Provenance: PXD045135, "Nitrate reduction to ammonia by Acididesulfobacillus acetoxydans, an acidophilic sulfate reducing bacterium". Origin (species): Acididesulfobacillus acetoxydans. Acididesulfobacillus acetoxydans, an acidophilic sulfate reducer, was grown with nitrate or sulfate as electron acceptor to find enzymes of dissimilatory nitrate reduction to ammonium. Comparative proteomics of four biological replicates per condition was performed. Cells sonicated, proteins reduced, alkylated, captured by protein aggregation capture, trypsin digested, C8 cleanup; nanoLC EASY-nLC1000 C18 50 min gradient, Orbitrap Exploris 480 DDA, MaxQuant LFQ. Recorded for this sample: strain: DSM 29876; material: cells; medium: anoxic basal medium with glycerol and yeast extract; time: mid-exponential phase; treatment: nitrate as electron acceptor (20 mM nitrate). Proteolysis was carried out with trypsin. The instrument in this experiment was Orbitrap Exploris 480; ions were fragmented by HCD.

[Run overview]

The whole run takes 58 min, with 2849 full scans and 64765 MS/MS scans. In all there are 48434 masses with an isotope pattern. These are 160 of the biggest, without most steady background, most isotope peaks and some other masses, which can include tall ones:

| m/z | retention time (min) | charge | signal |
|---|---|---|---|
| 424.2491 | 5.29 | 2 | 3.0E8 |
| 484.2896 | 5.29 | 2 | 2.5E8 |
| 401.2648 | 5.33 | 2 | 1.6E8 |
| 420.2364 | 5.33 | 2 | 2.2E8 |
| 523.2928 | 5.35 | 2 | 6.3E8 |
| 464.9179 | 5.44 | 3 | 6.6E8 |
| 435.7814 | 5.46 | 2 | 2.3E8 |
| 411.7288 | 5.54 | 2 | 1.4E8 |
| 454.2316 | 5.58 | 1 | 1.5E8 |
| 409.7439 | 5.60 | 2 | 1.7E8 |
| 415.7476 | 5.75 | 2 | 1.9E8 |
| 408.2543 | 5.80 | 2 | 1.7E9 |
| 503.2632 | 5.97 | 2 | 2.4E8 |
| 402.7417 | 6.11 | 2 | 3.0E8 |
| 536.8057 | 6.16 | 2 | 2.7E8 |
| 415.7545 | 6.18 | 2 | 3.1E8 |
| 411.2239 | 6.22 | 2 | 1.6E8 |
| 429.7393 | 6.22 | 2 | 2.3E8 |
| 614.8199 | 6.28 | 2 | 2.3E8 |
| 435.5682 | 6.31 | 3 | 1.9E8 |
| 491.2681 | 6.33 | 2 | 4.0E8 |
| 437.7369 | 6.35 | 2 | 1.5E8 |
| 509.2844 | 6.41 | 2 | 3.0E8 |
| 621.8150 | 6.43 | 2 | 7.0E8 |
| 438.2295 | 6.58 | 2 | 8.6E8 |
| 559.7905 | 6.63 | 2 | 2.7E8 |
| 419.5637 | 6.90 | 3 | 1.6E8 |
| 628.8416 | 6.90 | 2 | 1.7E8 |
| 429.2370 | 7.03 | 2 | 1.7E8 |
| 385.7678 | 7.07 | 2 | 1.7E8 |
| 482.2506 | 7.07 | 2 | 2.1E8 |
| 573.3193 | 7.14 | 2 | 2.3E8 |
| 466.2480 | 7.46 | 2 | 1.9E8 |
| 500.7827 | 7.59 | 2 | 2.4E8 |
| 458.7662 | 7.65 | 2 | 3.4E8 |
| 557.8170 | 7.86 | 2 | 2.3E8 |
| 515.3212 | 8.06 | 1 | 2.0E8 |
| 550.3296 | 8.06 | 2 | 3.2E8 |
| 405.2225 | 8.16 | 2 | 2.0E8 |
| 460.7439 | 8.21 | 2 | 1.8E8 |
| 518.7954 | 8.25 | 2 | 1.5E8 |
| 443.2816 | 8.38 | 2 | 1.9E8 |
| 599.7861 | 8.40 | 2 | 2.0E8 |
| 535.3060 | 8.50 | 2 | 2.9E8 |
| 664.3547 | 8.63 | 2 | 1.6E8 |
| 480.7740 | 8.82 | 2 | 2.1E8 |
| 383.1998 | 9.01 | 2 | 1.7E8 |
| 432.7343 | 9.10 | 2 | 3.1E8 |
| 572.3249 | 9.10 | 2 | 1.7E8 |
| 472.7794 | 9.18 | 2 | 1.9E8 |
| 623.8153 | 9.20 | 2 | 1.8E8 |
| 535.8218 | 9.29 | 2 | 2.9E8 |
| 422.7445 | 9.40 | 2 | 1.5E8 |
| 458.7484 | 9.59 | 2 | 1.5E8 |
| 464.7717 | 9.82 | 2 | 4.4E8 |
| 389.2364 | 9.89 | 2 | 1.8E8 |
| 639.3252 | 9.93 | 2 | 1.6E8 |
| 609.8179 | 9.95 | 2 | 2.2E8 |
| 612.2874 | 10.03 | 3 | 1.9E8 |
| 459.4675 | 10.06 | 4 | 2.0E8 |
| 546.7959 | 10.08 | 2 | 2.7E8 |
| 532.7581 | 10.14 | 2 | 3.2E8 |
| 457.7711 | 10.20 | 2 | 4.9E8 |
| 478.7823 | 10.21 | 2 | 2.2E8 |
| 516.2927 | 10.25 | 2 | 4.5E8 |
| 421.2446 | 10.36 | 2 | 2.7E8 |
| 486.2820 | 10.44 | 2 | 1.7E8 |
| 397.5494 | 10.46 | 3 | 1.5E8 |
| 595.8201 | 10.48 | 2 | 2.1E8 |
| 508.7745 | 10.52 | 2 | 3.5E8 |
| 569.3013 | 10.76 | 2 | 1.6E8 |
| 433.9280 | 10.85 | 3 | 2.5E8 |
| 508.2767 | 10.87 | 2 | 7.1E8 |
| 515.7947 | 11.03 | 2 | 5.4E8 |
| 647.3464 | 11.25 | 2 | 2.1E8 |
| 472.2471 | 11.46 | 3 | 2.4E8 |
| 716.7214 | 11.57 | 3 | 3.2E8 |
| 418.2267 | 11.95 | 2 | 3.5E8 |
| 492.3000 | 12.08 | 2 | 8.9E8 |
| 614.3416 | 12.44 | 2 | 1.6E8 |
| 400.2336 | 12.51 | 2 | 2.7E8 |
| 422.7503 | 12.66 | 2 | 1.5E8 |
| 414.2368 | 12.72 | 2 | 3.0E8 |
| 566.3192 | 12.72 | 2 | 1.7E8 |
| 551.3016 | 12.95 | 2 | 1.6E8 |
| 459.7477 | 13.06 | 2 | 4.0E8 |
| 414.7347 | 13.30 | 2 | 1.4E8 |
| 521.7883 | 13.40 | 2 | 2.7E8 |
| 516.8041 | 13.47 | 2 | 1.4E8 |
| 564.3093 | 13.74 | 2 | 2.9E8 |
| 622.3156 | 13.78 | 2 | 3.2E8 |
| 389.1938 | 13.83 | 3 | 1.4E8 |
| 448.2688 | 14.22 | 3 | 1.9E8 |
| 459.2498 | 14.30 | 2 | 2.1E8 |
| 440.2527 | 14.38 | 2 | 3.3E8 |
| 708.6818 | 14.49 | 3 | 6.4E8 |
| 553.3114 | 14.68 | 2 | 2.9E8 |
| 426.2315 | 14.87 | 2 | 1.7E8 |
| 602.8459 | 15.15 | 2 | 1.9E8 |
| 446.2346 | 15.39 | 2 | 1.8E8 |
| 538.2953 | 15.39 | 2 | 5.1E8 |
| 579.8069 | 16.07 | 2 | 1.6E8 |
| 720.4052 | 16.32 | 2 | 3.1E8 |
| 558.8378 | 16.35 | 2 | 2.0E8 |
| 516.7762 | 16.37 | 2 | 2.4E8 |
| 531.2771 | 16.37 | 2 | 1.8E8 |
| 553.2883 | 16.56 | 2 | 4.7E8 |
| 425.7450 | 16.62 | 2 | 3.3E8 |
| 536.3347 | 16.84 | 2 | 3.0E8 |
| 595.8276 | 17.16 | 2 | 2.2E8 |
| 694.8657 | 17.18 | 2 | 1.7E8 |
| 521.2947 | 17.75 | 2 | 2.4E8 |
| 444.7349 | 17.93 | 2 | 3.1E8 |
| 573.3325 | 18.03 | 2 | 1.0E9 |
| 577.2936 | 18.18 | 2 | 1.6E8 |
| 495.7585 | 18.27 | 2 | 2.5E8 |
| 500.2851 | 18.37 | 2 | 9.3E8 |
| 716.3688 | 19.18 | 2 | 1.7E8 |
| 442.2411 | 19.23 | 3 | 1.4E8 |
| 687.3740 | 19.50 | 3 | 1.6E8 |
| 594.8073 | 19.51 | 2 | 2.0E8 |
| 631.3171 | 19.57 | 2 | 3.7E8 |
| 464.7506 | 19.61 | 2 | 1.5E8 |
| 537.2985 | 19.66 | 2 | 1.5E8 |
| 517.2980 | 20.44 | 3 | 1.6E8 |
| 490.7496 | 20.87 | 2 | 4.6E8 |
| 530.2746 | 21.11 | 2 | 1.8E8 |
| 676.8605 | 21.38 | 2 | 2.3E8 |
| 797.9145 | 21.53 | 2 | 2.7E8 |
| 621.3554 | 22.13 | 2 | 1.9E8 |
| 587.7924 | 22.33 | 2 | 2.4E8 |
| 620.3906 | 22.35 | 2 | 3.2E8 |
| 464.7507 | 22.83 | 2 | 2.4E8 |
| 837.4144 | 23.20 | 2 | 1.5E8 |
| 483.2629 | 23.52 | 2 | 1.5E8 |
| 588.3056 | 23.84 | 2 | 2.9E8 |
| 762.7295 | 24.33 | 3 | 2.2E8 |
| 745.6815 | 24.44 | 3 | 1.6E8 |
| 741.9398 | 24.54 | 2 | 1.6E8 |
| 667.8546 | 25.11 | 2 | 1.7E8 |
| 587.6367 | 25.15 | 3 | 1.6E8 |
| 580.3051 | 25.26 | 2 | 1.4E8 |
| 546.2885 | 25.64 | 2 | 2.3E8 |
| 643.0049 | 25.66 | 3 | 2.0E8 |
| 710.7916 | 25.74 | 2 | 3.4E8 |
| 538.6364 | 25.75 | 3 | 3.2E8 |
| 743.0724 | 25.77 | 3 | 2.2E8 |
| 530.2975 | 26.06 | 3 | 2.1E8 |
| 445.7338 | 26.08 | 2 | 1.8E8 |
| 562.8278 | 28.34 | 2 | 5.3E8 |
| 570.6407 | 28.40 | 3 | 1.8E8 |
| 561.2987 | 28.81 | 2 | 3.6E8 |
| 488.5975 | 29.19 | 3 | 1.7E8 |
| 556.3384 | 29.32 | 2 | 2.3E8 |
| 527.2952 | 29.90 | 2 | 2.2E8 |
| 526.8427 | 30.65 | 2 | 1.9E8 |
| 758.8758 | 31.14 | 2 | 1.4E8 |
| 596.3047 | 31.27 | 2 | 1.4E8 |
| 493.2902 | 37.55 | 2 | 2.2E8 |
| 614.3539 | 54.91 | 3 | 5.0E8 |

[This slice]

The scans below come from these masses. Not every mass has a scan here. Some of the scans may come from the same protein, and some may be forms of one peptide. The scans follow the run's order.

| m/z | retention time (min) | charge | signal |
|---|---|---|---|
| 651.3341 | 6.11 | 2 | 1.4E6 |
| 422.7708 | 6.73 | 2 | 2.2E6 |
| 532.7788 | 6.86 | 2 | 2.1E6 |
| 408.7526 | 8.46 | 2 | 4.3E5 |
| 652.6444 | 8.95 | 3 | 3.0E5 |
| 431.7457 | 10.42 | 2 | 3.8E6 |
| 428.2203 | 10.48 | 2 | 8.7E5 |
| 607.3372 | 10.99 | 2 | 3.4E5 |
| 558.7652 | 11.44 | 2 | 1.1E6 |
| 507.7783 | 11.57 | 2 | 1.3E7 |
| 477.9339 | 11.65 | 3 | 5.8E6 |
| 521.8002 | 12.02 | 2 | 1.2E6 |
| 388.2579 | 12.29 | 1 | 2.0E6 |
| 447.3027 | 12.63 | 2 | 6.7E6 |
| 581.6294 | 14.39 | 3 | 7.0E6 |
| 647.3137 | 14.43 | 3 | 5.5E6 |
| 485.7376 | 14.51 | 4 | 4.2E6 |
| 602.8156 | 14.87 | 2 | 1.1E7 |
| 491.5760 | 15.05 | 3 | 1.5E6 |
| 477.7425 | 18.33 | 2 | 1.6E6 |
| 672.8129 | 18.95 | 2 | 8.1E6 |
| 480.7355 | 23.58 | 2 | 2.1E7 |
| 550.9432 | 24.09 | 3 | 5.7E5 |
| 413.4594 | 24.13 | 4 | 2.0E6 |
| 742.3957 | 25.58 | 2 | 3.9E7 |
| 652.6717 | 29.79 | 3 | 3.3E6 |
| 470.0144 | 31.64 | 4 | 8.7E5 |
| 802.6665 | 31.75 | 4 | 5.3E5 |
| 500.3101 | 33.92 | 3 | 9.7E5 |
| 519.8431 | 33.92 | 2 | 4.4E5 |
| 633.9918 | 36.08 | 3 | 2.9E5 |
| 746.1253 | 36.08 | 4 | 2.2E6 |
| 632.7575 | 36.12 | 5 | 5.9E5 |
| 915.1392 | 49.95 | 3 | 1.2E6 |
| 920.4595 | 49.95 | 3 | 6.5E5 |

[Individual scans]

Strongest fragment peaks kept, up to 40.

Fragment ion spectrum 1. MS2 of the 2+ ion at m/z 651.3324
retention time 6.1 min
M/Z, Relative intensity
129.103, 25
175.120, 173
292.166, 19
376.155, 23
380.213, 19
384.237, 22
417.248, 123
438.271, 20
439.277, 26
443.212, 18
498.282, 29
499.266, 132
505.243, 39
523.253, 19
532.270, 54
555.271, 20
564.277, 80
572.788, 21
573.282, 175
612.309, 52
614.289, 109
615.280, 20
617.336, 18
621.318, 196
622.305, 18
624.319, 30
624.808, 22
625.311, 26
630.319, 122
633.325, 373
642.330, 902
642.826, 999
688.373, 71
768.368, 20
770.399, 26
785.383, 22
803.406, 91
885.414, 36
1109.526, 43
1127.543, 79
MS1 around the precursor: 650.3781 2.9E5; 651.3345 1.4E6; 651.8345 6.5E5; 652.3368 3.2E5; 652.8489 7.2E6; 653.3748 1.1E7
Proposed peptide: LGGRDDRDIER
Certainty: 99%
Ions assigned:
m/z 642.826: parent-NH3++
m/z 642.330: parent-H2O++
m/z 175.120: y1
m/z 499.266: b5
m/z 417.248: y3
m/z 614.289: b6
m/z 803.406: y6
m/z 564.277: b10++
m/z 1127.543: b10
m/z 688.373: y5
m/z 532.270: y4
m/z 1109.526: b10-H2O
m/z 885.414: b8
m/z 770.399: b7
m/z 785.383: y6-H2O
m/z 384.237: b4
m/z 555.271: b10-H2O++
m/z 443.212: b8++

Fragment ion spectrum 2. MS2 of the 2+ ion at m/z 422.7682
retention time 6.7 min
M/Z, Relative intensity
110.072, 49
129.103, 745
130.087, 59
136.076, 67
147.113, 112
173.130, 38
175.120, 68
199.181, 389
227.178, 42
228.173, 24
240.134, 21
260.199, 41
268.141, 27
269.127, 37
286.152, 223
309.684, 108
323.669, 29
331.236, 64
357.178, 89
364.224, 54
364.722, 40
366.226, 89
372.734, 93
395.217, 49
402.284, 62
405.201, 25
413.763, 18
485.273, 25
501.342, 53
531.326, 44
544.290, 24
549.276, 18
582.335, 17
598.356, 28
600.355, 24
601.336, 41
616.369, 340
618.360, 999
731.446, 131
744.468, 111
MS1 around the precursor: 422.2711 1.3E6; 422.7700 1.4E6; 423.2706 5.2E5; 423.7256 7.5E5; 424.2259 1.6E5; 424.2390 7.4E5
Proposed peptide: LISEKVR
Certainty: 98%
Ions assigned:
m/z 618.360: y5
m/z 199.181: a2
m/z 731.446: y6
m/z 309.684: y5++
m/z 366.226: y6++
m/z 175.120: y1
m/z 402.284: y3
m/z 531.326: y4
m/z 227.178: b2
m/z 601.336: y5-NH3
m/z 600.355: y5-H2O
m/z 228.173: KV internal
m/z 413.763: parent-H2O++

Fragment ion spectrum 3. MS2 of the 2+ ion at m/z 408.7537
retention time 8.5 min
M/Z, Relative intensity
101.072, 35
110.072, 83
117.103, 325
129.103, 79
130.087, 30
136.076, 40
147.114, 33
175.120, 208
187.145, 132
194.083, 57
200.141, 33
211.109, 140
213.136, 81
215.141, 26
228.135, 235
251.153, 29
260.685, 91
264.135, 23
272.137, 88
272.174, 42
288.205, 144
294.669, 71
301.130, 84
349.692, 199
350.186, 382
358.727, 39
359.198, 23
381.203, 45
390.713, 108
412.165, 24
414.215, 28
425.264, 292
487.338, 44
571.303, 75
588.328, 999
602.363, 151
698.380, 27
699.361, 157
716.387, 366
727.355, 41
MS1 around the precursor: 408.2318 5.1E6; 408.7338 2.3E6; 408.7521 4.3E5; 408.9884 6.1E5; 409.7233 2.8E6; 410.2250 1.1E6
Proposed peptide: TLDLAKR
Certainty: 40%
Ions assigned:
m/z 175.120: y1
m/z 602.363: y5
m/z 187.145: a2
m/z 487.338: y4
m/z 215.141: b2

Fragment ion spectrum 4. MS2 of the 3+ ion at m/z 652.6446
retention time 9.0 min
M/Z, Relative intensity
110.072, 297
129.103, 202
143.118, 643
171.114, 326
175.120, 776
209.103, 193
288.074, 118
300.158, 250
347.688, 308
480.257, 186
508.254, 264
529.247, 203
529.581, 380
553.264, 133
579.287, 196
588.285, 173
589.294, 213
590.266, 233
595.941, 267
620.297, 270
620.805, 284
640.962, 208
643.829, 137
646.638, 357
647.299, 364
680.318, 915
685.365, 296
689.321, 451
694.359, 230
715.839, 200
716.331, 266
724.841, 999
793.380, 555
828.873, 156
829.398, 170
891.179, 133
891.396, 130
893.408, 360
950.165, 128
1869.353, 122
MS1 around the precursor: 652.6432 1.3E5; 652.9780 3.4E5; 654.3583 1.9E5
Proposed peptide: GIEAHAW[+15.9949]HGATDAEYRR
Certainty: 75%
Ions assigned:
m/z 724.841: y12++
m/z 680.318: y11-H2O++
m/z 175.120: y1
m/z 143.118: a2
m/z 793.380: y13++
m/z 689.321: y11++
m/z 893.408: y15++
m/z 646.638: parent-H2O+++
m/z 171.114: b2
m/z 347.688: y5++
m/z 110.072: imm H
m/z 595.941: y15+++
m/z 716.331: y12-NH3++
m/z 508.254: b5
m/z 300.158: b3
m/z 694.359: y5
m/z 715.839: y12-H2O++
m/z 579.287: b6
m/z 209.103: AH internal
m/z 480.257: a5
m/z 588.285: y10++
m/z 891.396: b16++

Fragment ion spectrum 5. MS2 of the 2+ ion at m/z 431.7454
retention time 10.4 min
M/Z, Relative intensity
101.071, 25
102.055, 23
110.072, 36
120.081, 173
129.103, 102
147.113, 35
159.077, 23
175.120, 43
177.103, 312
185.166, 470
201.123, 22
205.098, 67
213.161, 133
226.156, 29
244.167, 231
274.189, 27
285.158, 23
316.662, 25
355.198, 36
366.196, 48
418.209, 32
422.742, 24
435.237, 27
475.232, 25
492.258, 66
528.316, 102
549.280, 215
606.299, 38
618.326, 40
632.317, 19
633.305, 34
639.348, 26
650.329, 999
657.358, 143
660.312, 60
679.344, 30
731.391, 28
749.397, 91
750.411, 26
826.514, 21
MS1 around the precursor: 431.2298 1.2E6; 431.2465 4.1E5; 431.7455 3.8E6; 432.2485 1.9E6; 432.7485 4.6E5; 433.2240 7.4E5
Proposed peptide: LVTGGPYR
Certainty: 99%
Ions assigned:
m/z 650.329: y6
m/z 185.166: a2
m/z 549.280: y5
m/z 213.161: b2
m/z 749.397: y7
m/z 492.258: y4
m/z 366.196: y7-H2O++
m/z 175.120: y1
m/z 633.305: y6-NH3
m/z 418.209: y3-NH3
m/z 731.391: y7-H2O
m/z 435.237: y3
m/z 316.662: y6-H2O++
m/z 475.232: y4-NH3
m/z 422.742: parent-H2O++
m/z 159.077: TG internal
m/z 201.123: VT internal
m/z 632.317: y6-H2O

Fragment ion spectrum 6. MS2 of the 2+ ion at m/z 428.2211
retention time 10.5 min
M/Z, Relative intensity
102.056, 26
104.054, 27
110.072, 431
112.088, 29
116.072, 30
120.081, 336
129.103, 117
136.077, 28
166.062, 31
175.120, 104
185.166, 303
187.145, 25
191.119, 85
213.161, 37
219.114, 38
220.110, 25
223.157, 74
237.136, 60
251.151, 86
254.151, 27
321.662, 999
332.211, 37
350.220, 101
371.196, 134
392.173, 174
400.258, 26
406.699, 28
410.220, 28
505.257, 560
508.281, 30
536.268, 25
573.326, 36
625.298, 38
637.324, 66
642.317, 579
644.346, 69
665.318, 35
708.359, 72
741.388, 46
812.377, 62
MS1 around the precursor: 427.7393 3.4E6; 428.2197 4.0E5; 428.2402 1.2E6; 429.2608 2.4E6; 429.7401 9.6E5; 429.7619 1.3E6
Proposed peptide: FAETM[+15.9949]IK
Certainty: 90%
Ions assigned:
m/z 120.081: imm F
m/z 129.103: y1-H2O
m/z 191.119: a2
m/z 708.359: y6
m/z 637.324: y5
m/z 219.114: b2
m/z 573.326: y5-CH4SO
m/z 508.281: y4
m/z 104.054: imm M
m/z 102.056: imm E

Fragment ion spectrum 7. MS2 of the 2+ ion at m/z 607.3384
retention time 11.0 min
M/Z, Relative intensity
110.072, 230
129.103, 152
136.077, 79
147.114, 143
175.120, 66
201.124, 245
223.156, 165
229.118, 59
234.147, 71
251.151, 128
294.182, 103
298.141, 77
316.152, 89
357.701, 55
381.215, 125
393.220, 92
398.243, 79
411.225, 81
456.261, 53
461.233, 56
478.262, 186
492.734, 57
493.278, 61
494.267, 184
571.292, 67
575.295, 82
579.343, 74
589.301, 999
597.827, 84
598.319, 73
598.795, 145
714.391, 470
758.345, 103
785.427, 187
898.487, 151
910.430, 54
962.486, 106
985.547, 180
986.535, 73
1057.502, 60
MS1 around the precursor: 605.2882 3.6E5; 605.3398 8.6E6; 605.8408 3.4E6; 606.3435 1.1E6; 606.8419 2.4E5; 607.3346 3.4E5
Proposed peptide: DISLAPQGERK
Certainty: 85%
Ions assigned:
m/z 714.391: y6
m/z 201.124: a2
m/z 785.427: y7
m/z 985.547: y9
m/z 129.103: y1-H2O
m/z 147.114: y1
m/z 393.220: y7++
m/z 316.152: b3
m/z 411.225: b4-H2O
m/z 298.141: b3-H2O
m/z 598.319: parent-H2O++
m/z 493.278: y9++
m/z 229.118: b2
m/z 357.701: y6++

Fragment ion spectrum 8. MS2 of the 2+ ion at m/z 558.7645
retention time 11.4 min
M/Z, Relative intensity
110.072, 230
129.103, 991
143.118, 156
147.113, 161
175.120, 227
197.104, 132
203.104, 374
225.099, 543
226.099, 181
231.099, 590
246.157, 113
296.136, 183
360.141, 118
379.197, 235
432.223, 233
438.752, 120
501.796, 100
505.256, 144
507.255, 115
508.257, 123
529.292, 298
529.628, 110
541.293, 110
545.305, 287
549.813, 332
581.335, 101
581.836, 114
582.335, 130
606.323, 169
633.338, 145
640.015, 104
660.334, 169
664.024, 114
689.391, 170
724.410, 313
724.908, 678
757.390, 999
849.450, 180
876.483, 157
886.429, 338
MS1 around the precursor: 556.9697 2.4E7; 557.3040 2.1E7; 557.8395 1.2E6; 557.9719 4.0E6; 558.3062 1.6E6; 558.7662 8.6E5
Proposed peptide: TEEPDLGEAR
Certainty: 99%
Ions assigned:
m/z 757.390: y7
m/z 231.099: b2
m/z 203.104: a2
m/z 886.429: y8
m/z 545.305: y5
m/z 379.197: y7++
m/z 432.223: y4
m/z 175.120: y1
m/z 660.334: y6
m/z 360.141: b3
m/z 246.157: y2

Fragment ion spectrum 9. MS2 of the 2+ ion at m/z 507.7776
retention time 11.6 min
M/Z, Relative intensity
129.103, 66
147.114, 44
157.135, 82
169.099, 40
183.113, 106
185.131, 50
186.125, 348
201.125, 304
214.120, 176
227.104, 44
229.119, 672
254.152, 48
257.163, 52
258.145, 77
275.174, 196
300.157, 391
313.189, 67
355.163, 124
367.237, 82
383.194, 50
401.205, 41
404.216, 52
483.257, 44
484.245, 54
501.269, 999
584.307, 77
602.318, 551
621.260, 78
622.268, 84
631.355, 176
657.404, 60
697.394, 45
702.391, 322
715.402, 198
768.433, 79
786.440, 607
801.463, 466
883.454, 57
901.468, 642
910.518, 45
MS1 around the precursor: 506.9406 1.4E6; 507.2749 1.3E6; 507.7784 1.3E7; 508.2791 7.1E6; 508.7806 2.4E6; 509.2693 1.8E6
Proposed peptide: IDALTPEQK
Certainty: 99%
Ions assigned:
m/z 501.269: y4
m/z 229.119: b2
m/z 901.468: y8
m/z 786.440: y7
m/z 602.318: y5
m/z 300.157: b3
m/z 201.125: a2
m/z 715.402: y6
m/z 275.174: y2
m/z 355.163: PEQ internal
m/z 157.135: AL-CO internal
m/z 768.433: y7-H2O
m/z 258.145: y2-NH3
m/z 584.307: y5-H2O
m/z 129.103: y1-H2O
m/z 883.454: y8-H2O
m/z 484.245: y4-NH3
m/z 257.163: y2-H2O
m/z 404.216: y3
m/z 185.131: AL internal
m/z 697.394: y6-H2O
m/z 483.257: y4-H2O
m/z 227.104: PE internal
m/z 147.114: y1
m/z 401.205: DALT internal
Probable second peptide in the scan: NVVAGSLAQR/2 at m/z 507.79, with b2 214.120, b3 313.189, y6 631.355, y7 702.391, y8 801.463

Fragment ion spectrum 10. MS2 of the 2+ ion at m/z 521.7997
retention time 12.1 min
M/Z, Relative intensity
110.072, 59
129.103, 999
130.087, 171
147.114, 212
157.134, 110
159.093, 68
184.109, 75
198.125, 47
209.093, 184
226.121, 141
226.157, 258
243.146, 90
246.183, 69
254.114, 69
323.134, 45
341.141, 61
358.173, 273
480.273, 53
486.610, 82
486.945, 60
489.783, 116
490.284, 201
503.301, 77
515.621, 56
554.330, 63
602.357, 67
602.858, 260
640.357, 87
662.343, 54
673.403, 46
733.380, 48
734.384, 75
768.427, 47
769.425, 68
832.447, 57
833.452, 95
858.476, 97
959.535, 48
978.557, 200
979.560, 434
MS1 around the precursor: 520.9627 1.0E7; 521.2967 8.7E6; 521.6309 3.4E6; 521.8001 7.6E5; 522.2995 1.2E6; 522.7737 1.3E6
Proposed peptide: ALGQQEIVGK
Certainty: 60%
Ions assigned:
m/z 129.103: y1-H2O
m/z 147.114: y1
m/z 130.087: y1-NH3
m/z 157.134: a2
m/z 858.476: y8
Probable second peptide in the scan: NKDPKPLQHWAVK/3 at m/z 520.96, with b2 243.146, y2 246.183, b3 358.173, y4 503.301, y5 640.357, y8 978.557

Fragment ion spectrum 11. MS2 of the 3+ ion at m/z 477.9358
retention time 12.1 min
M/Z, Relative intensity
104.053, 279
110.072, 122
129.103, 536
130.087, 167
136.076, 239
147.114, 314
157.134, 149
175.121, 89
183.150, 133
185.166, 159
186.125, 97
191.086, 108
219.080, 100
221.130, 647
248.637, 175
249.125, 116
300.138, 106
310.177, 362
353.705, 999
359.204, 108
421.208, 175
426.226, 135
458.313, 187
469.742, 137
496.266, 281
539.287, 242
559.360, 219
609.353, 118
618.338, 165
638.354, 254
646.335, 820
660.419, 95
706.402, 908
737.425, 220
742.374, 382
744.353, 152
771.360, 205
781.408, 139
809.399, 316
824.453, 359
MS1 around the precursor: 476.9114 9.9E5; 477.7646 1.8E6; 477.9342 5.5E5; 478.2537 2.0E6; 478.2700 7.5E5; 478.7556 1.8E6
Proposed peptide: VKGGAEETTTGILR
Certainty: 60%
Ions assigned:
m/z 559.360: y5
m/z 458.313: y4
m/z 175.121: y1

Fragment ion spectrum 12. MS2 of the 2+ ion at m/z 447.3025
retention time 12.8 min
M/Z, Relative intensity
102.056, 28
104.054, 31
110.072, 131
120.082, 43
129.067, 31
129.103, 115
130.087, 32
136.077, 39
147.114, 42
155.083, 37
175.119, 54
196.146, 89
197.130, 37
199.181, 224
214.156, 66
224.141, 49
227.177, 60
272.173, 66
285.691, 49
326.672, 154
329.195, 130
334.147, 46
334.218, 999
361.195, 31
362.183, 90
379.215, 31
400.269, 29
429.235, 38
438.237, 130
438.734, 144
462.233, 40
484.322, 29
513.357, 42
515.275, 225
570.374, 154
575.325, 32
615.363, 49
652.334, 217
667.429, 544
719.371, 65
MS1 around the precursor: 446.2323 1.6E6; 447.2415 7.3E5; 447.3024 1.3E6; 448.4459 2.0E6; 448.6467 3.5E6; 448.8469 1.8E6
Proposed peptide: LIPGLKPR
Certainty: 99%
Ions assigned:
m/z 334.218: y6++
m/z 667.429: y6
m/z 199.181: a2
m/z 570.374: y5
m/z 272.173: y2
m/z 227.177: b2
m/z 175.119: y1
m/z 285.691: y5++
m/z 513.357: y4
m/z 155.083: PG internal
m/z 400.269: y3
Probable second peptide in the scan: QIHWGPR/2 at m/z 447.24, with y3 329.195, y4 515.275, y5 652.334, b6 719.371

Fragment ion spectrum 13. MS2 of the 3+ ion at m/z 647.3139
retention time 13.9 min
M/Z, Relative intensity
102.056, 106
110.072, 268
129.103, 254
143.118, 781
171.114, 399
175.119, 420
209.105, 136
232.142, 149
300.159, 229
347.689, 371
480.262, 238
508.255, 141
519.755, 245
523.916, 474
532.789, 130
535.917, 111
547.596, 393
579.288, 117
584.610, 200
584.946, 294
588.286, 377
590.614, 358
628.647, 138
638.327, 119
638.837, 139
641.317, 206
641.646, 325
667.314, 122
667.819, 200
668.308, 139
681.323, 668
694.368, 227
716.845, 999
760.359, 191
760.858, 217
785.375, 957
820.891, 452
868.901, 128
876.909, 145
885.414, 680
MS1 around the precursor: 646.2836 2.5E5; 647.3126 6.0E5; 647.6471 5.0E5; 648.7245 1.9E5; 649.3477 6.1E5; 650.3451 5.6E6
Proposed peptide: GIEAHAWHGATDAEYRR
Certainty: 99%
Ions assigned:
m/z 716.845: y12++
m/z 785.375: y13++
m/z 143.118: a2
m/z 885.414: y15++
m/z 681.323: y11++
m/z 820.891: y14++
m/z 175.119: y1
m/z 171.114: b2
m/z 547.596: y14+++
m/z 588.286: y10++
m/z 347.689: y5++
m/z 590.614: y15+++
m/z 641.646: parent-NH3+++
m/z 110.072: imm H
m/z 519.755: y9++
m/z 480.262: a5
m/z 300.159: b3
m/z 694.368: y5
m/z 641.317: parent-H2O+++
m/z 876.909: y15-NH3++
m/z 508.255: b5
m/z 209.105: AH internal
m/z 579.288: b6
m/z 102.056: imm E

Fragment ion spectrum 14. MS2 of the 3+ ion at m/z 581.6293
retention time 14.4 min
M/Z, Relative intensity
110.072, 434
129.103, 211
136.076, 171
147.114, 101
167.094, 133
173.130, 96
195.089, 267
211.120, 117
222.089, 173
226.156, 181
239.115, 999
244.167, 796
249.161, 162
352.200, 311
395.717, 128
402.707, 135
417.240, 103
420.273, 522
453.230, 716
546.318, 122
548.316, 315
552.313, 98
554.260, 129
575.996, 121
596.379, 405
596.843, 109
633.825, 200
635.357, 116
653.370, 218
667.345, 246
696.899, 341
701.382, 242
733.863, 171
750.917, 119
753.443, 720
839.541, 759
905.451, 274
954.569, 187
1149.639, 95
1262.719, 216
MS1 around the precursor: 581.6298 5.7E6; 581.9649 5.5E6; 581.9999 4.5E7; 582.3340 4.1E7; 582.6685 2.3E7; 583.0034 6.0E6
Proposed peptide: YLAEHGAELGQHVYR
Certainty: 60%
Ions assigned:
m/z 110.072: imm H
m/z 633.825: y11++
m/z 733.863: y13++
m/z 136.076: imm Y
m/z 249.161: a2
Probable second peptide in the scan: THLSLTHDPTLKGVPK/3 at m/z 582.00, with y1 147.114, b2 239.115, y2 244.167, b3 352.200, b5 552.313, y8 839.541, b8 905.451

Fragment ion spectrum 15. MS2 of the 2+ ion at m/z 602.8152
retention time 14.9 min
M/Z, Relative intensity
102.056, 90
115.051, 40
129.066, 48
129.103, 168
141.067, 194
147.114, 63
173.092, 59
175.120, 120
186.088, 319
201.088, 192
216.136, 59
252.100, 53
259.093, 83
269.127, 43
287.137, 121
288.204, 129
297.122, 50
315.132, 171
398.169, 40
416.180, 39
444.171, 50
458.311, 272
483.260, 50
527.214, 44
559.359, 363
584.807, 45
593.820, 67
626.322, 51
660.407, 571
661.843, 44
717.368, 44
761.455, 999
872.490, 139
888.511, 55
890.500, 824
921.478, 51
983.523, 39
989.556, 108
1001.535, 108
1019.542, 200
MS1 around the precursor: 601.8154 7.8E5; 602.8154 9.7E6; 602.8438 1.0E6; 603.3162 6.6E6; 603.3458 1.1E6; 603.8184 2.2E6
Proposed peptide: GGAEETTTGILR
Certainty: 99%
Ions assigned:
m/z 761.455: y7
m/z 890.500: y8
m/z 660.407: y6
m/z 559.359: y5
m/z 186.088: b3
m/z 458.311: y4
m/z 1019.542: y9
m/z 201.088: AE internal
m/z 315.132: b4
m/z 872.490: y8-H2O
m/z 288.204: y2
m/z 287.137: a4
m/z 175.120: y1
m/z 1001.535: y9-H2O
m/z 102.056: imm E
m/z 259.093: EE internal
m/z 173.092: AE-CO internal
m/z 444.171: b5
m/z 297.122: b4-H2O
m/z 129.066: GA internal
m/z 527.214: b6-H2O
m/z 115.051: b2
m/z 416.180: a5

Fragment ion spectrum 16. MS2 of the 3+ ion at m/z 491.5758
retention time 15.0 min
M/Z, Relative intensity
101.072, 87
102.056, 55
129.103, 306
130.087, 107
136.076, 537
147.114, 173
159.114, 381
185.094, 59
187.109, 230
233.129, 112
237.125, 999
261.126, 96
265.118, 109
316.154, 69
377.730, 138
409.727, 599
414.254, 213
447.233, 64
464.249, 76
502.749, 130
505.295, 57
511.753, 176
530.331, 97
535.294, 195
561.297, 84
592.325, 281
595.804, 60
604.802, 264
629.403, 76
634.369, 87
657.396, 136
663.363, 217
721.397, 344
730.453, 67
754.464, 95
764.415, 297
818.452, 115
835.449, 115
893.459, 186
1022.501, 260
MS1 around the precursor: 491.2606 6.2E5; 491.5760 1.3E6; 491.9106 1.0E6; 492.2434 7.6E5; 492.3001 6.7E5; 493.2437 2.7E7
Proposed peptide: TYSVEETASAMRK
Certainty: 99%
Ions assigned:
m/z 237.125: a2
m/z 136.076: imm Y
m/z 159.114: SV-CO internal
m/z 129.103: y1-H2O
m/z 764.415: y7
m/z 592.325: y5
m/z 604.802: y11++
m/z 1022.501: y9
m/z 187.109: SV internal
m/z 663.363: y6
m/z 893.459: y8
m/z 511.753: y9++
m/z 147.114: y1
m/z 502.749: y9-H2O++
m/z 265.118: b2
m/z 130.087: y1-NH3
m/z 316.154: SVE internal
m/z 447.233: y8++
m/z 595.804: y11-H2O++
m/z 505.295: y4
m/z 102.056: imm E

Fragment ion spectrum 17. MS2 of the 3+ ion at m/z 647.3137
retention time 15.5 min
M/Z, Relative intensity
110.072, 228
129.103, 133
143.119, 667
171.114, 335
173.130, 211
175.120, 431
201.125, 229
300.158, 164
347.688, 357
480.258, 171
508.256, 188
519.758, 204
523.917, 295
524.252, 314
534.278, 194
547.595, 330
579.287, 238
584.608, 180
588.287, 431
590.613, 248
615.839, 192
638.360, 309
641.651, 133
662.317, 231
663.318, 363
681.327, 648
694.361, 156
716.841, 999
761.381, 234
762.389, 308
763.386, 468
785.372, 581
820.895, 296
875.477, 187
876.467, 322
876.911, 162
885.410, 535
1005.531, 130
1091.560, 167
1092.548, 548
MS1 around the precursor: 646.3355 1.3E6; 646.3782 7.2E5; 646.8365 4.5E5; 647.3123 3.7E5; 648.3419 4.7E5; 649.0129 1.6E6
Same precursor as scan 13, but 2 min later. Recurring here: that scan's y10++, y11++, y12++, y13++, y14++, y14+++, y15++ and y15+++.
Proposed peptide: GIEAHAWHGATDAEYRR
Certainty: 99%
Ions assigned:
m/z 716.841: y12++
m/z 143.119: a2
m/z 681.327: y11++
m/z 785.372: y13++
m/z 885.410: y15++
m/z 175.120: y1
m/z 588.287: y10++
m/z 347.688: y5++
m/z 171.114: b2
m/z 547.595: y14+++
m/z 820.895: y14++
m/z 590.613: y15+++
m/z 579.287: b6
m/z 110.072: imm H
m/z 519.758: y9++
m/z 508.256: b5
m/z 480.258: a5
m/z 300.158: b3
m/z 876.911: y15-NH3++
m/z 694.361: y5

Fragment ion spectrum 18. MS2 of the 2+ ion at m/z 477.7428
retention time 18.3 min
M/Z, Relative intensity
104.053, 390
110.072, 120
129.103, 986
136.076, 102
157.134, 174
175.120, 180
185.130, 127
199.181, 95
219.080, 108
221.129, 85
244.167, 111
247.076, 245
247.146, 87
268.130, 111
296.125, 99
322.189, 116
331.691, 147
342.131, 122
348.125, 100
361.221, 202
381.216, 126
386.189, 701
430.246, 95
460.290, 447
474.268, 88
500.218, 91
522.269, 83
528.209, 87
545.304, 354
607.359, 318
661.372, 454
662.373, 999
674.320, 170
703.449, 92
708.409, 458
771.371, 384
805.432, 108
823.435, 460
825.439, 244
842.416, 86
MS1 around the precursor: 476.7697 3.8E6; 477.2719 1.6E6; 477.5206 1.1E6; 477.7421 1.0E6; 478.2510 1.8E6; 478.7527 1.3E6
Proposed peptide: MDTFVVSR
Certainty: 99%
Ions assigned:
m/z 823.435: y7
m/z 708.409: y6
m/z 460.290: y4
m/z 104.053: imm M
m/z 607.359: y5
m/z 247.076: b2
m/z 361.221: y3
m/z 175.120: y1
m/z 805.432: y7-H2O
m/z 219.080: a2
m/z 348.125: b3

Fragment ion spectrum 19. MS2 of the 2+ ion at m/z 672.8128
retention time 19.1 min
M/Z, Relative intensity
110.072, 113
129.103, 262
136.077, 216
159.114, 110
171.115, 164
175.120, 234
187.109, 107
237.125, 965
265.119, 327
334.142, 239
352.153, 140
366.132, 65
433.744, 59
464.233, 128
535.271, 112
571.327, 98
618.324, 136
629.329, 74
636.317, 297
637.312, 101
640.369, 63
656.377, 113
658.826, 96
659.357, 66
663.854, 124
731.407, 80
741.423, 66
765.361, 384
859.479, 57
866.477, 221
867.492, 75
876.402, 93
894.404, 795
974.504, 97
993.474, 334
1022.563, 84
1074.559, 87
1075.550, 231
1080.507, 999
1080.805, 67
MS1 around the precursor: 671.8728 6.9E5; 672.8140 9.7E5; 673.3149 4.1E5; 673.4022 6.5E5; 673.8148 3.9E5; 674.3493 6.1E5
Compared with scan 16, the neutral mass is about 128.09 Da lighter. The peaks in common include that scan's b2. Moved by the same mass: scan 16's y5 to 464.233 (y4 here), y6 to 535.271 (y5 here), y7 to 636.317 (y6 here), y8 to 765.361 (y7 here), y9 to 894.404 (y8 here).
Proposed peptide: TYSVEETASAMR
Certainty: 99%
Ions assigned:
m/z 1080.507: y10
m/z 237.125: a2
m/z 894.404: y8
m/z 765.361: y7
m/z 993.474: y9
m/z 265.119: b2
m/z 636.317: y6
m/z 334.142: b3-H2O
m/z 175.120: y1
m/z 136.077: imm Y
m/z 352.153: b3
m/z 464.233: y4
m/z 535.271: y5
m/z 159.114: SV-CO internal
m/z 187.109: SV internal

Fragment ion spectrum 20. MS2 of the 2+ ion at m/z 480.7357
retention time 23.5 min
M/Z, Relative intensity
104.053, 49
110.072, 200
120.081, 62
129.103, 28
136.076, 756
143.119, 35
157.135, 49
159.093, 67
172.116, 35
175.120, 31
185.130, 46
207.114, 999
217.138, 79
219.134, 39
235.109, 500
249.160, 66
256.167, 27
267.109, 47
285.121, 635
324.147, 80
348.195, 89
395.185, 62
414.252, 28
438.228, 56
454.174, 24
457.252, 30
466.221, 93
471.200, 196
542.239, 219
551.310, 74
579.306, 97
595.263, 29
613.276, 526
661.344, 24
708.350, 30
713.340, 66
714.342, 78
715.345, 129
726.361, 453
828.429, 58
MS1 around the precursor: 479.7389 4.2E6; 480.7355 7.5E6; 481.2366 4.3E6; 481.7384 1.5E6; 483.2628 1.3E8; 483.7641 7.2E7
Proposed peptide: AYLAAWHE
Certainty: 99%
Ions assigned:
m/z 207.114: a2
m/z 136.076: imm Y
m/z 285.121: y2
m/z 613.276: y5
m/z 235.109: b2
m/z 726.361: y6
m/z 542.239: y4
m/z 110.072: imm H
m/z 471.200: y3
m/z 466.221: AAWH internal
m/z 348.195: b3
m/z 324.147: WH internal
m/z 159.093: imm W
m/z 395.185: AWH internal
m/z 157.135: LA-CO internal
m/z 267.109: y2-H2O
m/z 185.130: LA internal
m/z 708.350: y6-H2O
m/z 595.263: y5-H2O
m/z 256.167: LAA internal

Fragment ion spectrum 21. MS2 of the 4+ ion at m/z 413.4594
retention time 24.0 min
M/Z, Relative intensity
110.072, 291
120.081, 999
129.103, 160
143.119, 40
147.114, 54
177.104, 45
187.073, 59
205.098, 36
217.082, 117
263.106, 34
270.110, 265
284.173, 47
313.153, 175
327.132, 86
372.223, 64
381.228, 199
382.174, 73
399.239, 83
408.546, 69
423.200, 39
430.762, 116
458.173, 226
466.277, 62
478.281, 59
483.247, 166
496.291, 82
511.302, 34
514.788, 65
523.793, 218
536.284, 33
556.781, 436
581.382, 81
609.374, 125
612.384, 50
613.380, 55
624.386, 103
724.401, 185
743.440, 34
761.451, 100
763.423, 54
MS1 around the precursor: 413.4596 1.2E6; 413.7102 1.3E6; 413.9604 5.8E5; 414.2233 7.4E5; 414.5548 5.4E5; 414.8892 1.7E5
Proposed peptide: PGDMGFDAVHLNLHK
Certainty: 99%
Ions assigned:
m/z 120.081: imm F
m/z 110.072: imm H
m/z 270.110: b3
m/z 458.173: b5
m/z 523.793: y9++
m/z 381.228: y6++
m/z 129.103: y1-H2O
m/z 430.762: y7++
m/z 624.386: y5
m/z 761.451: y6
m/z 514.788: y9-H2O++
m/z 466.277: y8++
m/z 478.281: HLNL internal
m/z 187.073: DA internal
m/z 147.114: y1
m/z 284.173: y2
m/z 177.104: GF-CO internal
m/z 423.200: DAVH internal
m/z 205.098: GF internal
m/z 511.302: y4
m/z 263.106: FD internal

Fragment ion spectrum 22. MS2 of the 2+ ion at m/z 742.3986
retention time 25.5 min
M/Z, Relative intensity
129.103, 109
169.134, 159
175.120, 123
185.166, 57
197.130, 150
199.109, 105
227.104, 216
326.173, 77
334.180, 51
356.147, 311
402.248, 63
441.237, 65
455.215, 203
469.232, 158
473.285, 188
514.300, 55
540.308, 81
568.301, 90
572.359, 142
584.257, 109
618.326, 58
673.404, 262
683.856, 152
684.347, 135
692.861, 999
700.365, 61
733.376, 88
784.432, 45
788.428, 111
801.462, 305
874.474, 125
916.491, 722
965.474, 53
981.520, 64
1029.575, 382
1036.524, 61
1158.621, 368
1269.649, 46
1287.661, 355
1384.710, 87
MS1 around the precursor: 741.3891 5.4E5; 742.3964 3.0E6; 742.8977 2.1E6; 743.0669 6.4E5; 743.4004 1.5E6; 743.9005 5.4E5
Proposed peptide: VPEEIDQTVANLR
Certainty: 99%
Ions assigned:
m/z 692.861: y12++
m/z 916.491: y8
m/z 1029.575: y9
m/z 1158.621: y10
m/z 1287.661: y11
m/z 356.147: PEE internal
m/z 801.462: y7
m/z 673.404: y6
m/z 227.104: PE internal
m/z 455.215: b4
m/z 473.285: y4
m/z 169.134: a2
m/z 469.232: PEEI internal
m/z 683.856: y12-H2O++
m/z 197.130: b2
m/z 572.359: y5
m/z 684.347: y12-NH3++
m/z 175.120: y1
m/z 584.257: PEEID internal
m/z 199.109: PE-CO internal
m/z 568.301: b5
m/z 1384.710: y12
m/z 540.308: a5
m/z 326.173: b3
m/z 402.248: y3
m/z 1269.649: y11-H2O
m/z 784.432: y7-NH3

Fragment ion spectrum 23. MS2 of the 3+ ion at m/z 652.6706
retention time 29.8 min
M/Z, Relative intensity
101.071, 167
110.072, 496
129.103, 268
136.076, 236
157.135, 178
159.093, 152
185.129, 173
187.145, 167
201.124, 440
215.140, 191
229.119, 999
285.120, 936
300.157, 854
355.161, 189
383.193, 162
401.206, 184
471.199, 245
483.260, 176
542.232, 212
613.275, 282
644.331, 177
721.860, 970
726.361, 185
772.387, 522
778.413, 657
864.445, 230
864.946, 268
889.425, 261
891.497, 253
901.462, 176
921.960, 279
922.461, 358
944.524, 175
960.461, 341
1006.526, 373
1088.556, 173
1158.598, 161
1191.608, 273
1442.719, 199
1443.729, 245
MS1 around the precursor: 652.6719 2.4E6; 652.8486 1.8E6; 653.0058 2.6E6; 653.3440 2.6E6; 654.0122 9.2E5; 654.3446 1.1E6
Compared with scan 9, the neutral mass is about 941.45 Da heavier. The peaks in common include scan 9's b2 and b3. Shifted by that mass: scan 9's y1 to 1088.556 (y9 here), y4 to 1442.719 (y12 here).
Proposed peptide: IDALTPEQKAYLAAWHE
Certainty: 99%
Ions assigned:
m/z 229.119: b2
m/z 721.860: y12++
m/z 285.120: y2
m/z 300.157: b3
m/z 772.387: y13++
m/z 110.072: imm H
m/z 201.124: a2
m/z 922.461: y16++ 13C
m/z 960.461: y8
m/z 613.275: y5
m/z 921.960: y16++
m/z 864.946: y15++ 13C
m/z 889.425: y7
m/z 1443.729: y12 13C
m/z 471.199: y3
m/z 136.076: imm Y
m/z 864.445: y15++
m/z 1442.719: y12
m/z 215.140: LT internal
m/z 355.161: PEQ internal
m/z 726.361: y6
m/z 401.206: DALT internal
m/z 157.135: AL-CO internal
m/z 483.260: PEQK internal
m/z 1088.556: y9
m/z 185.129: AL internal
m/z 101.071: imm Q
m/z 187.145: LT-CO internal
m/z 159.093: imm W
Probable second peptide in the scan: IGQDLGAFLGGEK/2 at m/z 652.85, with y8 778.413, y9 891.497, y10 1006.526, y12 1191.608

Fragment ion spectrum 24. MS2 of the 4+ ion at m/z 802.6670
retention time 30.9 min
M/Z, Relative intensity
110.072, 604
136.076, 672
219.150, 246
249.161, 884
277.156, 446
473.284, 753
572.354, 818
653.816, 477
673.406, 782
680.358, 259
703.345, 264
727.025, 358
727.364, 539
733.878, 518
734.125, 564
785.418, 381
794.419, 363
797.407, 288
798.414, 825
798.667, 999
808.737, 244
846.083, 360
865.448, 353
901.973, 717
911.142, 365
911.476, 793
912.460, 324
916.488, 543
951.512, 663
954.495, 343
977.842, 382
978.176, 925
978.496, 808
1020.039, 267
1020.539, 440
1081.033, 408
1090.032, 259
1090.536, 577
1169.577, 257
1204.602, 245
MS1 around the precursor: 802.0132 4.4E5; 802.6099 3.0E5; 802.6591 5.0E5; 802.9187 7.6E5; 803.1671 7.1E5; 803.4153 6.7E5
Against scan 22, this peptide measures about 1723.86 Da heavier. The peaks in common include scan 22's y4, y5, y6 and y8.
Proposed peptide: YLAEHGAELGQHVYRVPEEIDQTVANLR
Certainty: 90%
Ions assigned:
m/z 798.667: parent-NH3++++ 13C
m/z 978.176: y26+++ 13C
m/z 249.161: a2
m/z 798.414: parent-NH3++++
m/z 572.354: y5
m/z 911.476: y24+++ 13C
m/z 673.406: y6
m/z 473.284: y4
m/z 901.973: y15++
m/z 136.076: imm Y
m/z 951.512: y16++
m/z 110.072: imm H
m/z 1090.536: b19++ 13C
m/z 916.488: y8
m/z 727.364: b19+++ 13C
m/z 733.878: y13-NH3++
m/z 653.816: b12++
m/z 277.156: b2
m/z 1020.539: y17++ 13C
m/z 1081.033: b19-H2O++
m/z 977.842: y26+++
m/z 911.142: y24+++
m/z 727.025: b19+++
m/z 865.448: y23+++
m/z 912.460: b16++
m/z 1020.039: y17++
m/z 703.345: b13++
m/z 1090.032: b19++
m/z 680.358: y17+++
m/z 1169.577: b11

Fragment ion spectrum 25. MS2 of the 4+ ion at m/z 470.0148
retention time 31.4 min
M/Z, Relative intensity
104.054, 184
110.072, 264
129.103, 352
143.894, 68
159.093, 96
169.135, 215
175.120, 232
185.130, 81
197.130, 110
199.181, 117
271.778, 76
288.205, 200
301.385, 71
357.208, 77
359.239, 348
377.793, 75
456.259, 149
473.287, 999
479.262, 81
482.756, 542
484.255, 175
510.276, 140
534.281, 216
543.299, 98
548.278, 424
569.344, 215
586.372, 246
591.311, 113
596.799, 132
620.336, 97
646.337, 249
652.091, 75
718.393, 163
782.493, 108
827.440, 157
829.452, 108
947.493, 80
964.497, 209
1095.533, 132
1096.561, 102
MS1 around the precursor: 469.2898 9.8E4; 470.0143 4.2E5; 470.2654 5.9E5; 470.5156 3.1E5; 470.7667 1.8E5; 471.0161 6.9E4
Proposed peptide: KIDWVANHMPVLNALR
Certainty: 99%
Ions assigned:
m/z 473.287: y4
m/z 482.756: b8++
m/z 548.278: b9++
m/z 359.239: y3
m/z 110.072: imm H
m/z 646.337: b11++
m/z 586.372: y5
m/z 175.120: y1
m/z 169.135: PV-CO internal
m/z 569.344: y5-NH3
m/z 964.497: b8
m/z 288.205: y2
m/z 104.054: imm M
m/z 827.440: b7
m/z 456.259: y4-NH3
m/z 596.799: b10++
m/z 1095.533: b9
m/z 197.130: PV internal
m/z 782.493: y7
m/z 543.299: b4
m/z 159.093: imm W
m/z 185.130: AL internal
m/z 947.493: b8-NH3
m/z 357.208: b3

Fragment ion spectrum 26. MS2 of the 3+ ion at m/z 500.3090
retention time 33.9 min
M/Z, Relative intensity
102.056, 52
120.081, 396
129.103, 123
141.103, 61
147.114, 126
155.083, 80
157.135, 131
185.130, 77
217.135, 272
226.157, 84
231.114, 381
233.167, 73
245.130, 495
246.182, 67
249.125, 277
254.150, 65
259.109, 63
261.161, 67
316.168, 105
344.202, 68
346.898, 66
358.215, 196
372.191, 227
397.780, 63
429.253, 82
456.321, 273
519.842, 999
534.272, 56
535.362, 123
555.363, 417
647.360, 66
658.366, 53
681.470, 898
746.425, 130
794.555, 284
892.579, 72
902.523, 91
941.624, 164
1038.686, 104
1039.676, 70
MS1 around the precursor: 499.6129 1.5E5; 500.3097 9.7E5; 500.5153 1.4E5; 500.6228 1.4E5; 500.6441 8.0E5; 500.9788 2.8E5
Proposed peptide: EFLAPFLPKPLVK
Certainty: 99%
Ions assigned:
m/z 519.842: y9++
m/z 681.470: y6
m/z 245.130: PF internal
m/z 555.363: y10++
m/z 120.081: imm F
m/z 794.555: y7
m/z 249.125: a2
m/z 456.321: y4
m/z 217.135: PF-CO internal
m/z 372.191: b3-H2O
m/z 358.215: PFL internal
m/z 941.624: y8
m/z 157.135: LA-CO internal
m/z 147.114: y1
m/z 535.362: PKPLV internal
m/z 129.103: y1-H2O
m/z 316.168: APF internal
m/z 1038.686: y9
m/z 226.157: PK internal
m/z 429.253: FLAP internal
m/z 185.130: LA internal
m/z 233.167: FL-CO internal
m/z 246.182: y2
m/z 261.161: FL internal
m/z 259.109: b2-H2O
m/z 397.780: y7++
m/z 102.056: a1

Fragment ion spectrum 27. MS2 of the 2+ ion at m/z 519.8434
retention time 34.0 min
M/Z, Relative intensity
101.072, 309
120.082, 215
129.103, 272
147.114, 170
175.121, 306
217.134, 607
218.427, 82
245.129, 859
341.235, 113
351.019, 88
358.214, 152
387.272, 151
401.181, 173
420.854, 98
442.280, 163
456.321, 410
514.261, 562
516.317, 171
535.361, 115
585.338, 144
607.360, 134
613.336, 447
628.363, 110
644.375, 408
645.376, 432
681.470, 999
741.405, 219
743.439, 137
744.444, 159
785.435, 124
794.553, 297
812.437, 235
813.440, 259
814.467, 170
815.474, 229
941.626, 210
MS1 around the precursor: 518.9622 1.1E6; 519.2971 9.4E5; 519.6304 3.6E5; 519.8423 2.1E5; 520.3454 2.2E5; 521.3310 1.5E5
Against scan 26, this peptide measures about 460.23 Da lighter. The two peak together, so the shorter may have broken off the longer in the ion source. The peaks in common include scan 26's y1, y4, y6, y7 and y8.
Proposed peptide: PFLPKPLVK
Certainty: 99%
Ions assigned:
m/z 681.470: y6
m/z 245.129: b2
m/z 217.134: a2
m/z 456.321: y4
m/z 794.553: y7
m/z 129.103: y1-H2O
m/z 120.082: imm F
m/z 941.626: y8
m/z 147.114: y1
m/z 358.214: b3
m/z 535.361: PKPLV internal
m/z 341.235: y6++

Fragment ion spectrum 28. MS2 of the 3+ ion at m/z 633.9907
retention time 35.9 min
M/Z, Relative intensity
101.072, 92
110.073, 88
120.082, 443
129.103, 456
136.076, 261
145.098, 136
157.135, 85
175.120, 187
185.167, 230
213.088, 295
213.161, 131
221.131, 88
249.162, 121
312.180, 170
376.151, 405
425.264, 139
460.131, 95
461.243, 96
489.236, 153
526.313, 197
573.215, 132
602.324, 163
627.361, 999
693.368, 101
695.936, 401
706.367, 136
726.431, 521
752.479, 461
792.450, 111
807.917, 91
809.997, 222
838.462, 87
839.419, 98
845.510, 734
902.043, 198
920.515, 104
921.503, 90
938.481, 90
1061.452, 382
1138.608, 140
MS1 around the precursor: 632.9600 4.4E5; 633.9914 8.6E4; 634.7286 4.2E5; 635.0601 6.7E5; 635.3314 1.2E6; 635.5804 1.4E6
Proposed peptide: PDYIIDDGGDLVTTIHR
Certainty: 99%
Ions assigned:
m/z 627.361: y5
m/z 726.431: y6
m/z 376.151: b3
m/z 1061.452: b10
m/z 213.088: b2
m/z 136.076: imm Y
m/z 185.167: LV-CO internal
m/z 526.313: y4
m/z 175.120: y1
m/z 312.180: y2
m/z 602.324: b5
m/z 489.236: b4
m/z 425.264: y3
m/z 706.367: y13++
m/z 213.161: LV internal
m/z 461.243: a4
m/z 110.073: imm H

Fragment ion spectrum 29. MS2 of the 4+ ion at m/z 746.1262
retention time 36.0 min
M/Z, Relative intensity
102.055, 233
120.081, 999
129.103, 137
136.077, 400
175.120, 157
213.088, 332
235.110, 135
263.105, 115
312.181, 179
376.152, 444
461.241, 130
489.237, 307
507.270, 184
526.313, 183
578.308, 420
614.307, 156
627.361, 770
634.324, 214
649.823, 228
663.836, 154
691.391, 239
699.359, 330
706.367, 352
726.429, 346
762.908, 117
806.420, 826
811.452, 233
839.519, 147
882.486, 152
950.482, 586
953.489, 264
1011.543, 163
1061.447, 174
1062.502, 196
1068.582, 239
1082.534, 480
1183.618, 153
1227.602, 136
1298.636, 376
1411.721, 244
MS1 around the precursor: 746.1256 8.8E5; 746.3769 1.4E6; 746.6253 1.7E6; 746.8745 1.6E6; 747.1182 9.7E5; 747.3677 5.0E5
Relative to scan 28, this peptide measures about 1081.53 Da heavier. Shared peaks include scan 28's y1, y2, y4, y5, y6 and y13++.
Proposed peptide: HIQQALDFEPDYIIDDGGDLVTTIHR
Certainty: 99%
Ions assigned:
m/z 120.081: imm F
m/z 806.420: b7
m/z 627.361: y5
m/z 950.482: y17++
m/z 1082.534: b9
m/z 376.152: PDY internal
m/z 578.308: b5
m/z 136.077: imm Y
m/z 1298.636: y12
m/z 706.367: y13++
m/z 726.429: y6
m/z 213.088: PD internal
m/z 489.237: PDYI internal
m/z 953.489: b8
m/z 1411.721: y13
m/z 1068.582: y10
m/z 691.391: b6
m/z 102.055: imm E
m/z 649.823: y12++
m/z 507.270: b4
m/z 526.313: y4
m/z 312.181: y2
m/z 175.120: y1
m/z 1183.618: y11
m/z 839.519: y7
m/z 235.110: DF-CO internal
m/z 762.908: y14++
m/z 263.105: DF internal

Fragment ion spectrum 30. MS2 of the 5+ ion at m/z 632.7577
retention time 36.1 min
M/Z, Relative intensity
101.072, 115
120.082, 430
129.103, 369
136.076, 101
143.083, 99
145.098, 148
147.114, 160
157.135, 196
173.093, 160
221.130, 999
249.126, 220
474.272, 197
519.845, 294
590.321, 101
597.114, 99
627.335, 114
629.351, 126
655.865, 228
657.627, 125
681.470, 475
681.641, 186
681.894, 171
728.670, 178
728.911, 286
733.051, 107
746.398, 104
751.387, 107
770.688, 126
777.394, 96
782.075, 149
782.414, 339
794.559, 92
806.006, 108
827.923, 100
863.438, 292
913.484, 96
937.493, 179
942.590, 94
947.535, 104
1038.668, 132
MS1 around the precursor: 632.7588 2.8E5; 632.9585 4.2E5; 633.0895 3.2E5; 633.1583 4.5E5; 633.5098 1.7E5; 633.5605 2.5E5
Against scan 26, the neutral mass is about 1660.85 Da heavier. Shared peaks include scan 26's y1, y6, y7, y9 and y9++.
Proposed peptide: TFSTPHGGGGPGAGPVGVKEFLAPFLPKPLVK
Certainty: 60%
Ions assigned:
m/z 221.130: a2
m/z 681.470: y6
m/z 120.082: imm F
m/z 129.103: y1-H2O
m/z 519.845: y9++
m/z 249.126: b2
m/z 147.114: y1
m/z 1038.668: y9
m/z 629.351: parent-NH3^5
m/z 794.559: y7

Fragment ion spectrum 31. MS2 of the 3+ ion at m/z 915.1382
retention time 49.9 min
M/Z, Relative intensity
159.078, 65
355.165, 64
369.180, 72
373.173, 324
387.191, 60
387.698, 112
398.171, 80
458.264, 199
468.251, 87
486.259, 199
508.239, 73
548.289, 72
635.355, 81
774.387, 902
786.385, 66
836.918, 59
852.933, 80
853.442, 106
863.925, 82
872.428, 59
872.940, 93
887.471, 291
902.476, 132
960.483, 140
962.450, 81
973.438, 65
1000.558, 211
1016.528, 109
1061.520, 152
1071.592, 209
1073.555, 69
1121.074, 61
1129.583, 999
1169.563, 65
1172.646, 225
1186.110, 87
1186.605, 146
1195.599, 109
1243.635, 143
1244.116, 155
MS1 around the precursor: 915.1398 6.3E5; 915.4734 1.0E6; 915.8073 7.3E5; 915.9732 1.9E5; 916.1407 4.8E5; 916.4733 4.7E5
Proposed peptide: TGVDLPELDVPGQDLTALLPEEMLR with a sodium ion in place of a proton (+21.982 Da) (unlocalised)
Certainty: 90%
Ions assigned:
m/z 1129.583: y20++
m/z 774.387: y6
m/z 373.173: b4
m/z 887.471: y7
m/z 1172.646: y10
m/z 1000.558: y8
m/z 1071.592: y9
m/z 486.259: b5
m/z 458.264: a5
m/z 1061.520: b10
m/z 1186.605: y21++ 13C
m/z 1243.635: y22++
m/z 387.698: y6++
m/z 1016.528: y18++
m/z 468.251: b5-H2O
m/z 1186.110: y21++
m/z 962.450: b9
m/z 398.171: PGQD internal
m/z 548.289: y4
m/z 159.078: b2
m/z 355.165: b4-H2O
m/z 1121.074: y20-NH3++

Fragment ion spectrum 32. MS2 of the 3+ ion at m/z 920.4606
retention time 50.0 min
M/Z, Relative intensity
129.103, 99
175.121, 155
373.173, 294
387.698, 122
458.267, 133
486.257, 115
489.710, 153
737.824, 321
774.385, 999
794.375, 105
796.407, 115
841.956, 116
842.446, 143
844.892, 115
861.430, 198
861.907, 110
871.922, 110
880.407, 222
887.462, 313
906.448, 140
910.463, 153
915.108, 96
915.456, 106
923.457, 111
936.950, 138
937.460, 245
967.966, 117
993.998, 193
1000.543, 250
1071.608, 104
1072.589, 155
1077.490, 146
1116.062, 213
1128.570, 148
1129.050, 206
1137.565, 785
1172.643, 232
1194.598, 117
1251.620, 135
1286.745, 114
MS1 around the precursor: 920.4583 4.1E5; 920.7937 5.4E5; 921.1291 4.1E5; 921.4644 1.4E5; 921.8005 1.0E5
Proposed peptide: TGVDLPELDVPGQDLTALLPEEMLR with a calcium ion in place of two protons (+37.947 Da) (unlocalised)
Certainty: 40%
Ions assigned:
m/z 774.385: y6
m/z 1137.565: y20++
m/z 887.462: y7
m/z 373.173: b4
m/z 1000.543: y8
m/z 1172.643: y10
m/z 1129.050: y20-NH3++
m/z 175.121: y1
m/z 1128.570: y20-H2O++
m/z 1077.490: b10
m/z 1251.620: y22++
m/z 458.267: a5
m/z 387.698: y6++
m/z 967.966: y17++
m/z 841.956: y15++
m/z 486.257: b5
m/z 1071.608: y9

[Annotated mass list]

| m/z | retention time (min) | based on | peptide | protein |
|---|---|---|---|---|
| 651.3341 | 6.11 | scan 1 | LGGRDDRDIER | Dipeptide epimerase (A0A8S0XYP6) |
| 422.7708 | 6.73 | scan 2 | LISEKVR | Diguanylate cyclase (GGDEF) domain protein (A0A8S0Y2P7) |
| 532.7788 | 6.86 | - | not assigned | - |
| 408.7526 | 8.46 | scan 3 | TLDLAKR (only a guess) | gcvPB, if the peptide is right |
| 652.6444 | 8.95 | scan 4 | GIEAHAW[+15.9949]HGATDAEYRR (uncertain) | ahcY, if the peptide is right |
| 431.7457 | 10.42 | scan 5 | LVTGGPYR | Phosphatidylethanolamine N-methyltransferase (A0A8S0WGV4) |
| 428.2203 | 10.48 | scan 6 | FAETM[+15.9949]IK | gcvPB |
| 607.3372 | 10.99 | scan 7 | DISLAPQGERK | ahcY |
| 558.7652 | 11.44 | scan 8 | TEEPDLGEAR | Protein involved in formate dehydrogenase formation (A0A8S0X642) |
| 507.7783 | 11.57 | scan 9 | IDALTPEQK | ahcY |
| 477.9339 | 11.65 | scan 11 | VKGGAEETTTGILR (uncertain) | ahcY, if the peptide is right |
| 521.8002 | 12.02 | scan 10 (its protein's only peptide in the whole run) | ALGQQEIVGK (uncertain) | Thioesterase superfamily (A0A8S0WHI5), if the peptide is right (rests on one peptide) |
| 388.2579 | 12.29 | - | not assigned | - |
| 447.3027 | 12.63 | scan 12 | LIPGLKPR | Phosphatidylethanolamine N-methyltransferase (A0A8S0WGV4) |
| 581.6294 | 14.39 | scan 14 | YLAEHGAELGQHVYR (uncertain) | ahcY, if the peptide is right |
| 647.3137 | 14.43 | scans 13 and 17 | GIEAHAWHGATDAEYRR | ahcY |
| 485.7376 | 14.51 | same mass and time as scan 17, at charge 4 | GIEAHAWHGATDAEYRR | ahcY |
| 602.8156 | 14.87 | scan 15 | GGAEETTTGILR | ahcY |
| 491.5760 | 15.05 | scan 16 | TYSVEETASAMRK | Antitoxin (A0A8S0WZZ1) |
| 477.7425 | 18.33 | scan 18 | MDTFVVSR | RNA polymerase sigma factor 54 interaction domain protein (A0A8S0W7U7) |
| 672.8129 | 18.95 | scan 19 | TYSVEETASAMR | Antitoxin (A0A8S0WZZ1) |
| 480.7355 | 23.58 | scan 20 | AYLAAWHE | ahcY |
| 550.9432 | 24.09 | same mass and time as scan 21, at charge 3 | PGDMGFDAVHLNLHK | gcvPB |
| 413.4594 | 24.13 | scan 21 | PGDMGFDAVHLNLHK | gcvPB |
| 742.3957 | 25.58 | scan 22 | VPEEIDQTVANLR | ahcY |
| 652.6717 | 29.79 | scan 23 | IDALTPEQKAYLAAWHE | ahcY |
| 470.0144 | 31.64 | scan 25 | KIDWVANHMPVLNALR | ahcY |
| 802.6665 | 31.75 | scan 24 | YLAEHGAELGQHVYRVPEEIDQTVANLR | ahcY |
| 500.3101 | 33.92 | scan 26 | EFLAPFLPKPLVK | gcvPB |
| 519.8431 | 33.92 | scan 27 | PFLPKPLVK | gcvPB |
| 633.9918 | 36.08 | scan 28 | PDYIIDDGGDLVTTIHR | ahcY |
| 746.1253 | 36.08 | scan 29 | HIQQALDFEPDYIIDDGGDLVTTIHR | ahcY |
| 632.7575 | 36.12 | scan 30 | TFSTPHGGGGPGAGPVGVKEFLAPFLPKPLVK (uncertain) | gcvPB, if the peptide is right |
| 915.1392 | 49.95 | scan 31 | TGVDLPELDVPGQDLTALLPEEMLR with a sodium ion in place of a proton (+21.982 Da); the site is not settled | gcvPB |
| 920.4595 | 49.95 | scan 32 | TGVDLPELDVPGQDLTALLPEEMLR with a calcium ion in place of two protons (+37.947 Da); the site is not settled (only a guess) | gcvPB, if the peptide is right |

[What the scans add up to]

- Scans 5 and 12: 2 peptides of Phosphatidylethanolamine N-methyltransferase (DEACI_2016, A0A8S0WGV4). These scans cover residues 115-122 and 187-194 of its 194 residues.
- Scans 6, 21, 26, 27 and 31: 5 peptides of Probable glycine dehydrogenase (decarboxylating) subunit 2 (gcvPB, A0A8S0X104). These scans cover residues 17-41, 258-272, 292-304 and 440-446 of its 487 residues. Scans 3, 30 and 32 may belong here too.
- Scans 7, 9, 13, 15, 17, 20, 22, 23, 24, 25, 28 and 29: 11 peptides of Adenosylhomocysteinase (ahcY, A0A8S0W2Z2). These scans cover residues 17-42, 102-144, 155-166, 374-401 and 409-425 of its 425 residues. Scans 4, 11 and 14 may belong here too.
- Scans 16 and 19: 2 peptides of Antitoxin (DEACI_1997, A0A8S0WZZ1). These scans cover residues 71-83 of its 94 residues.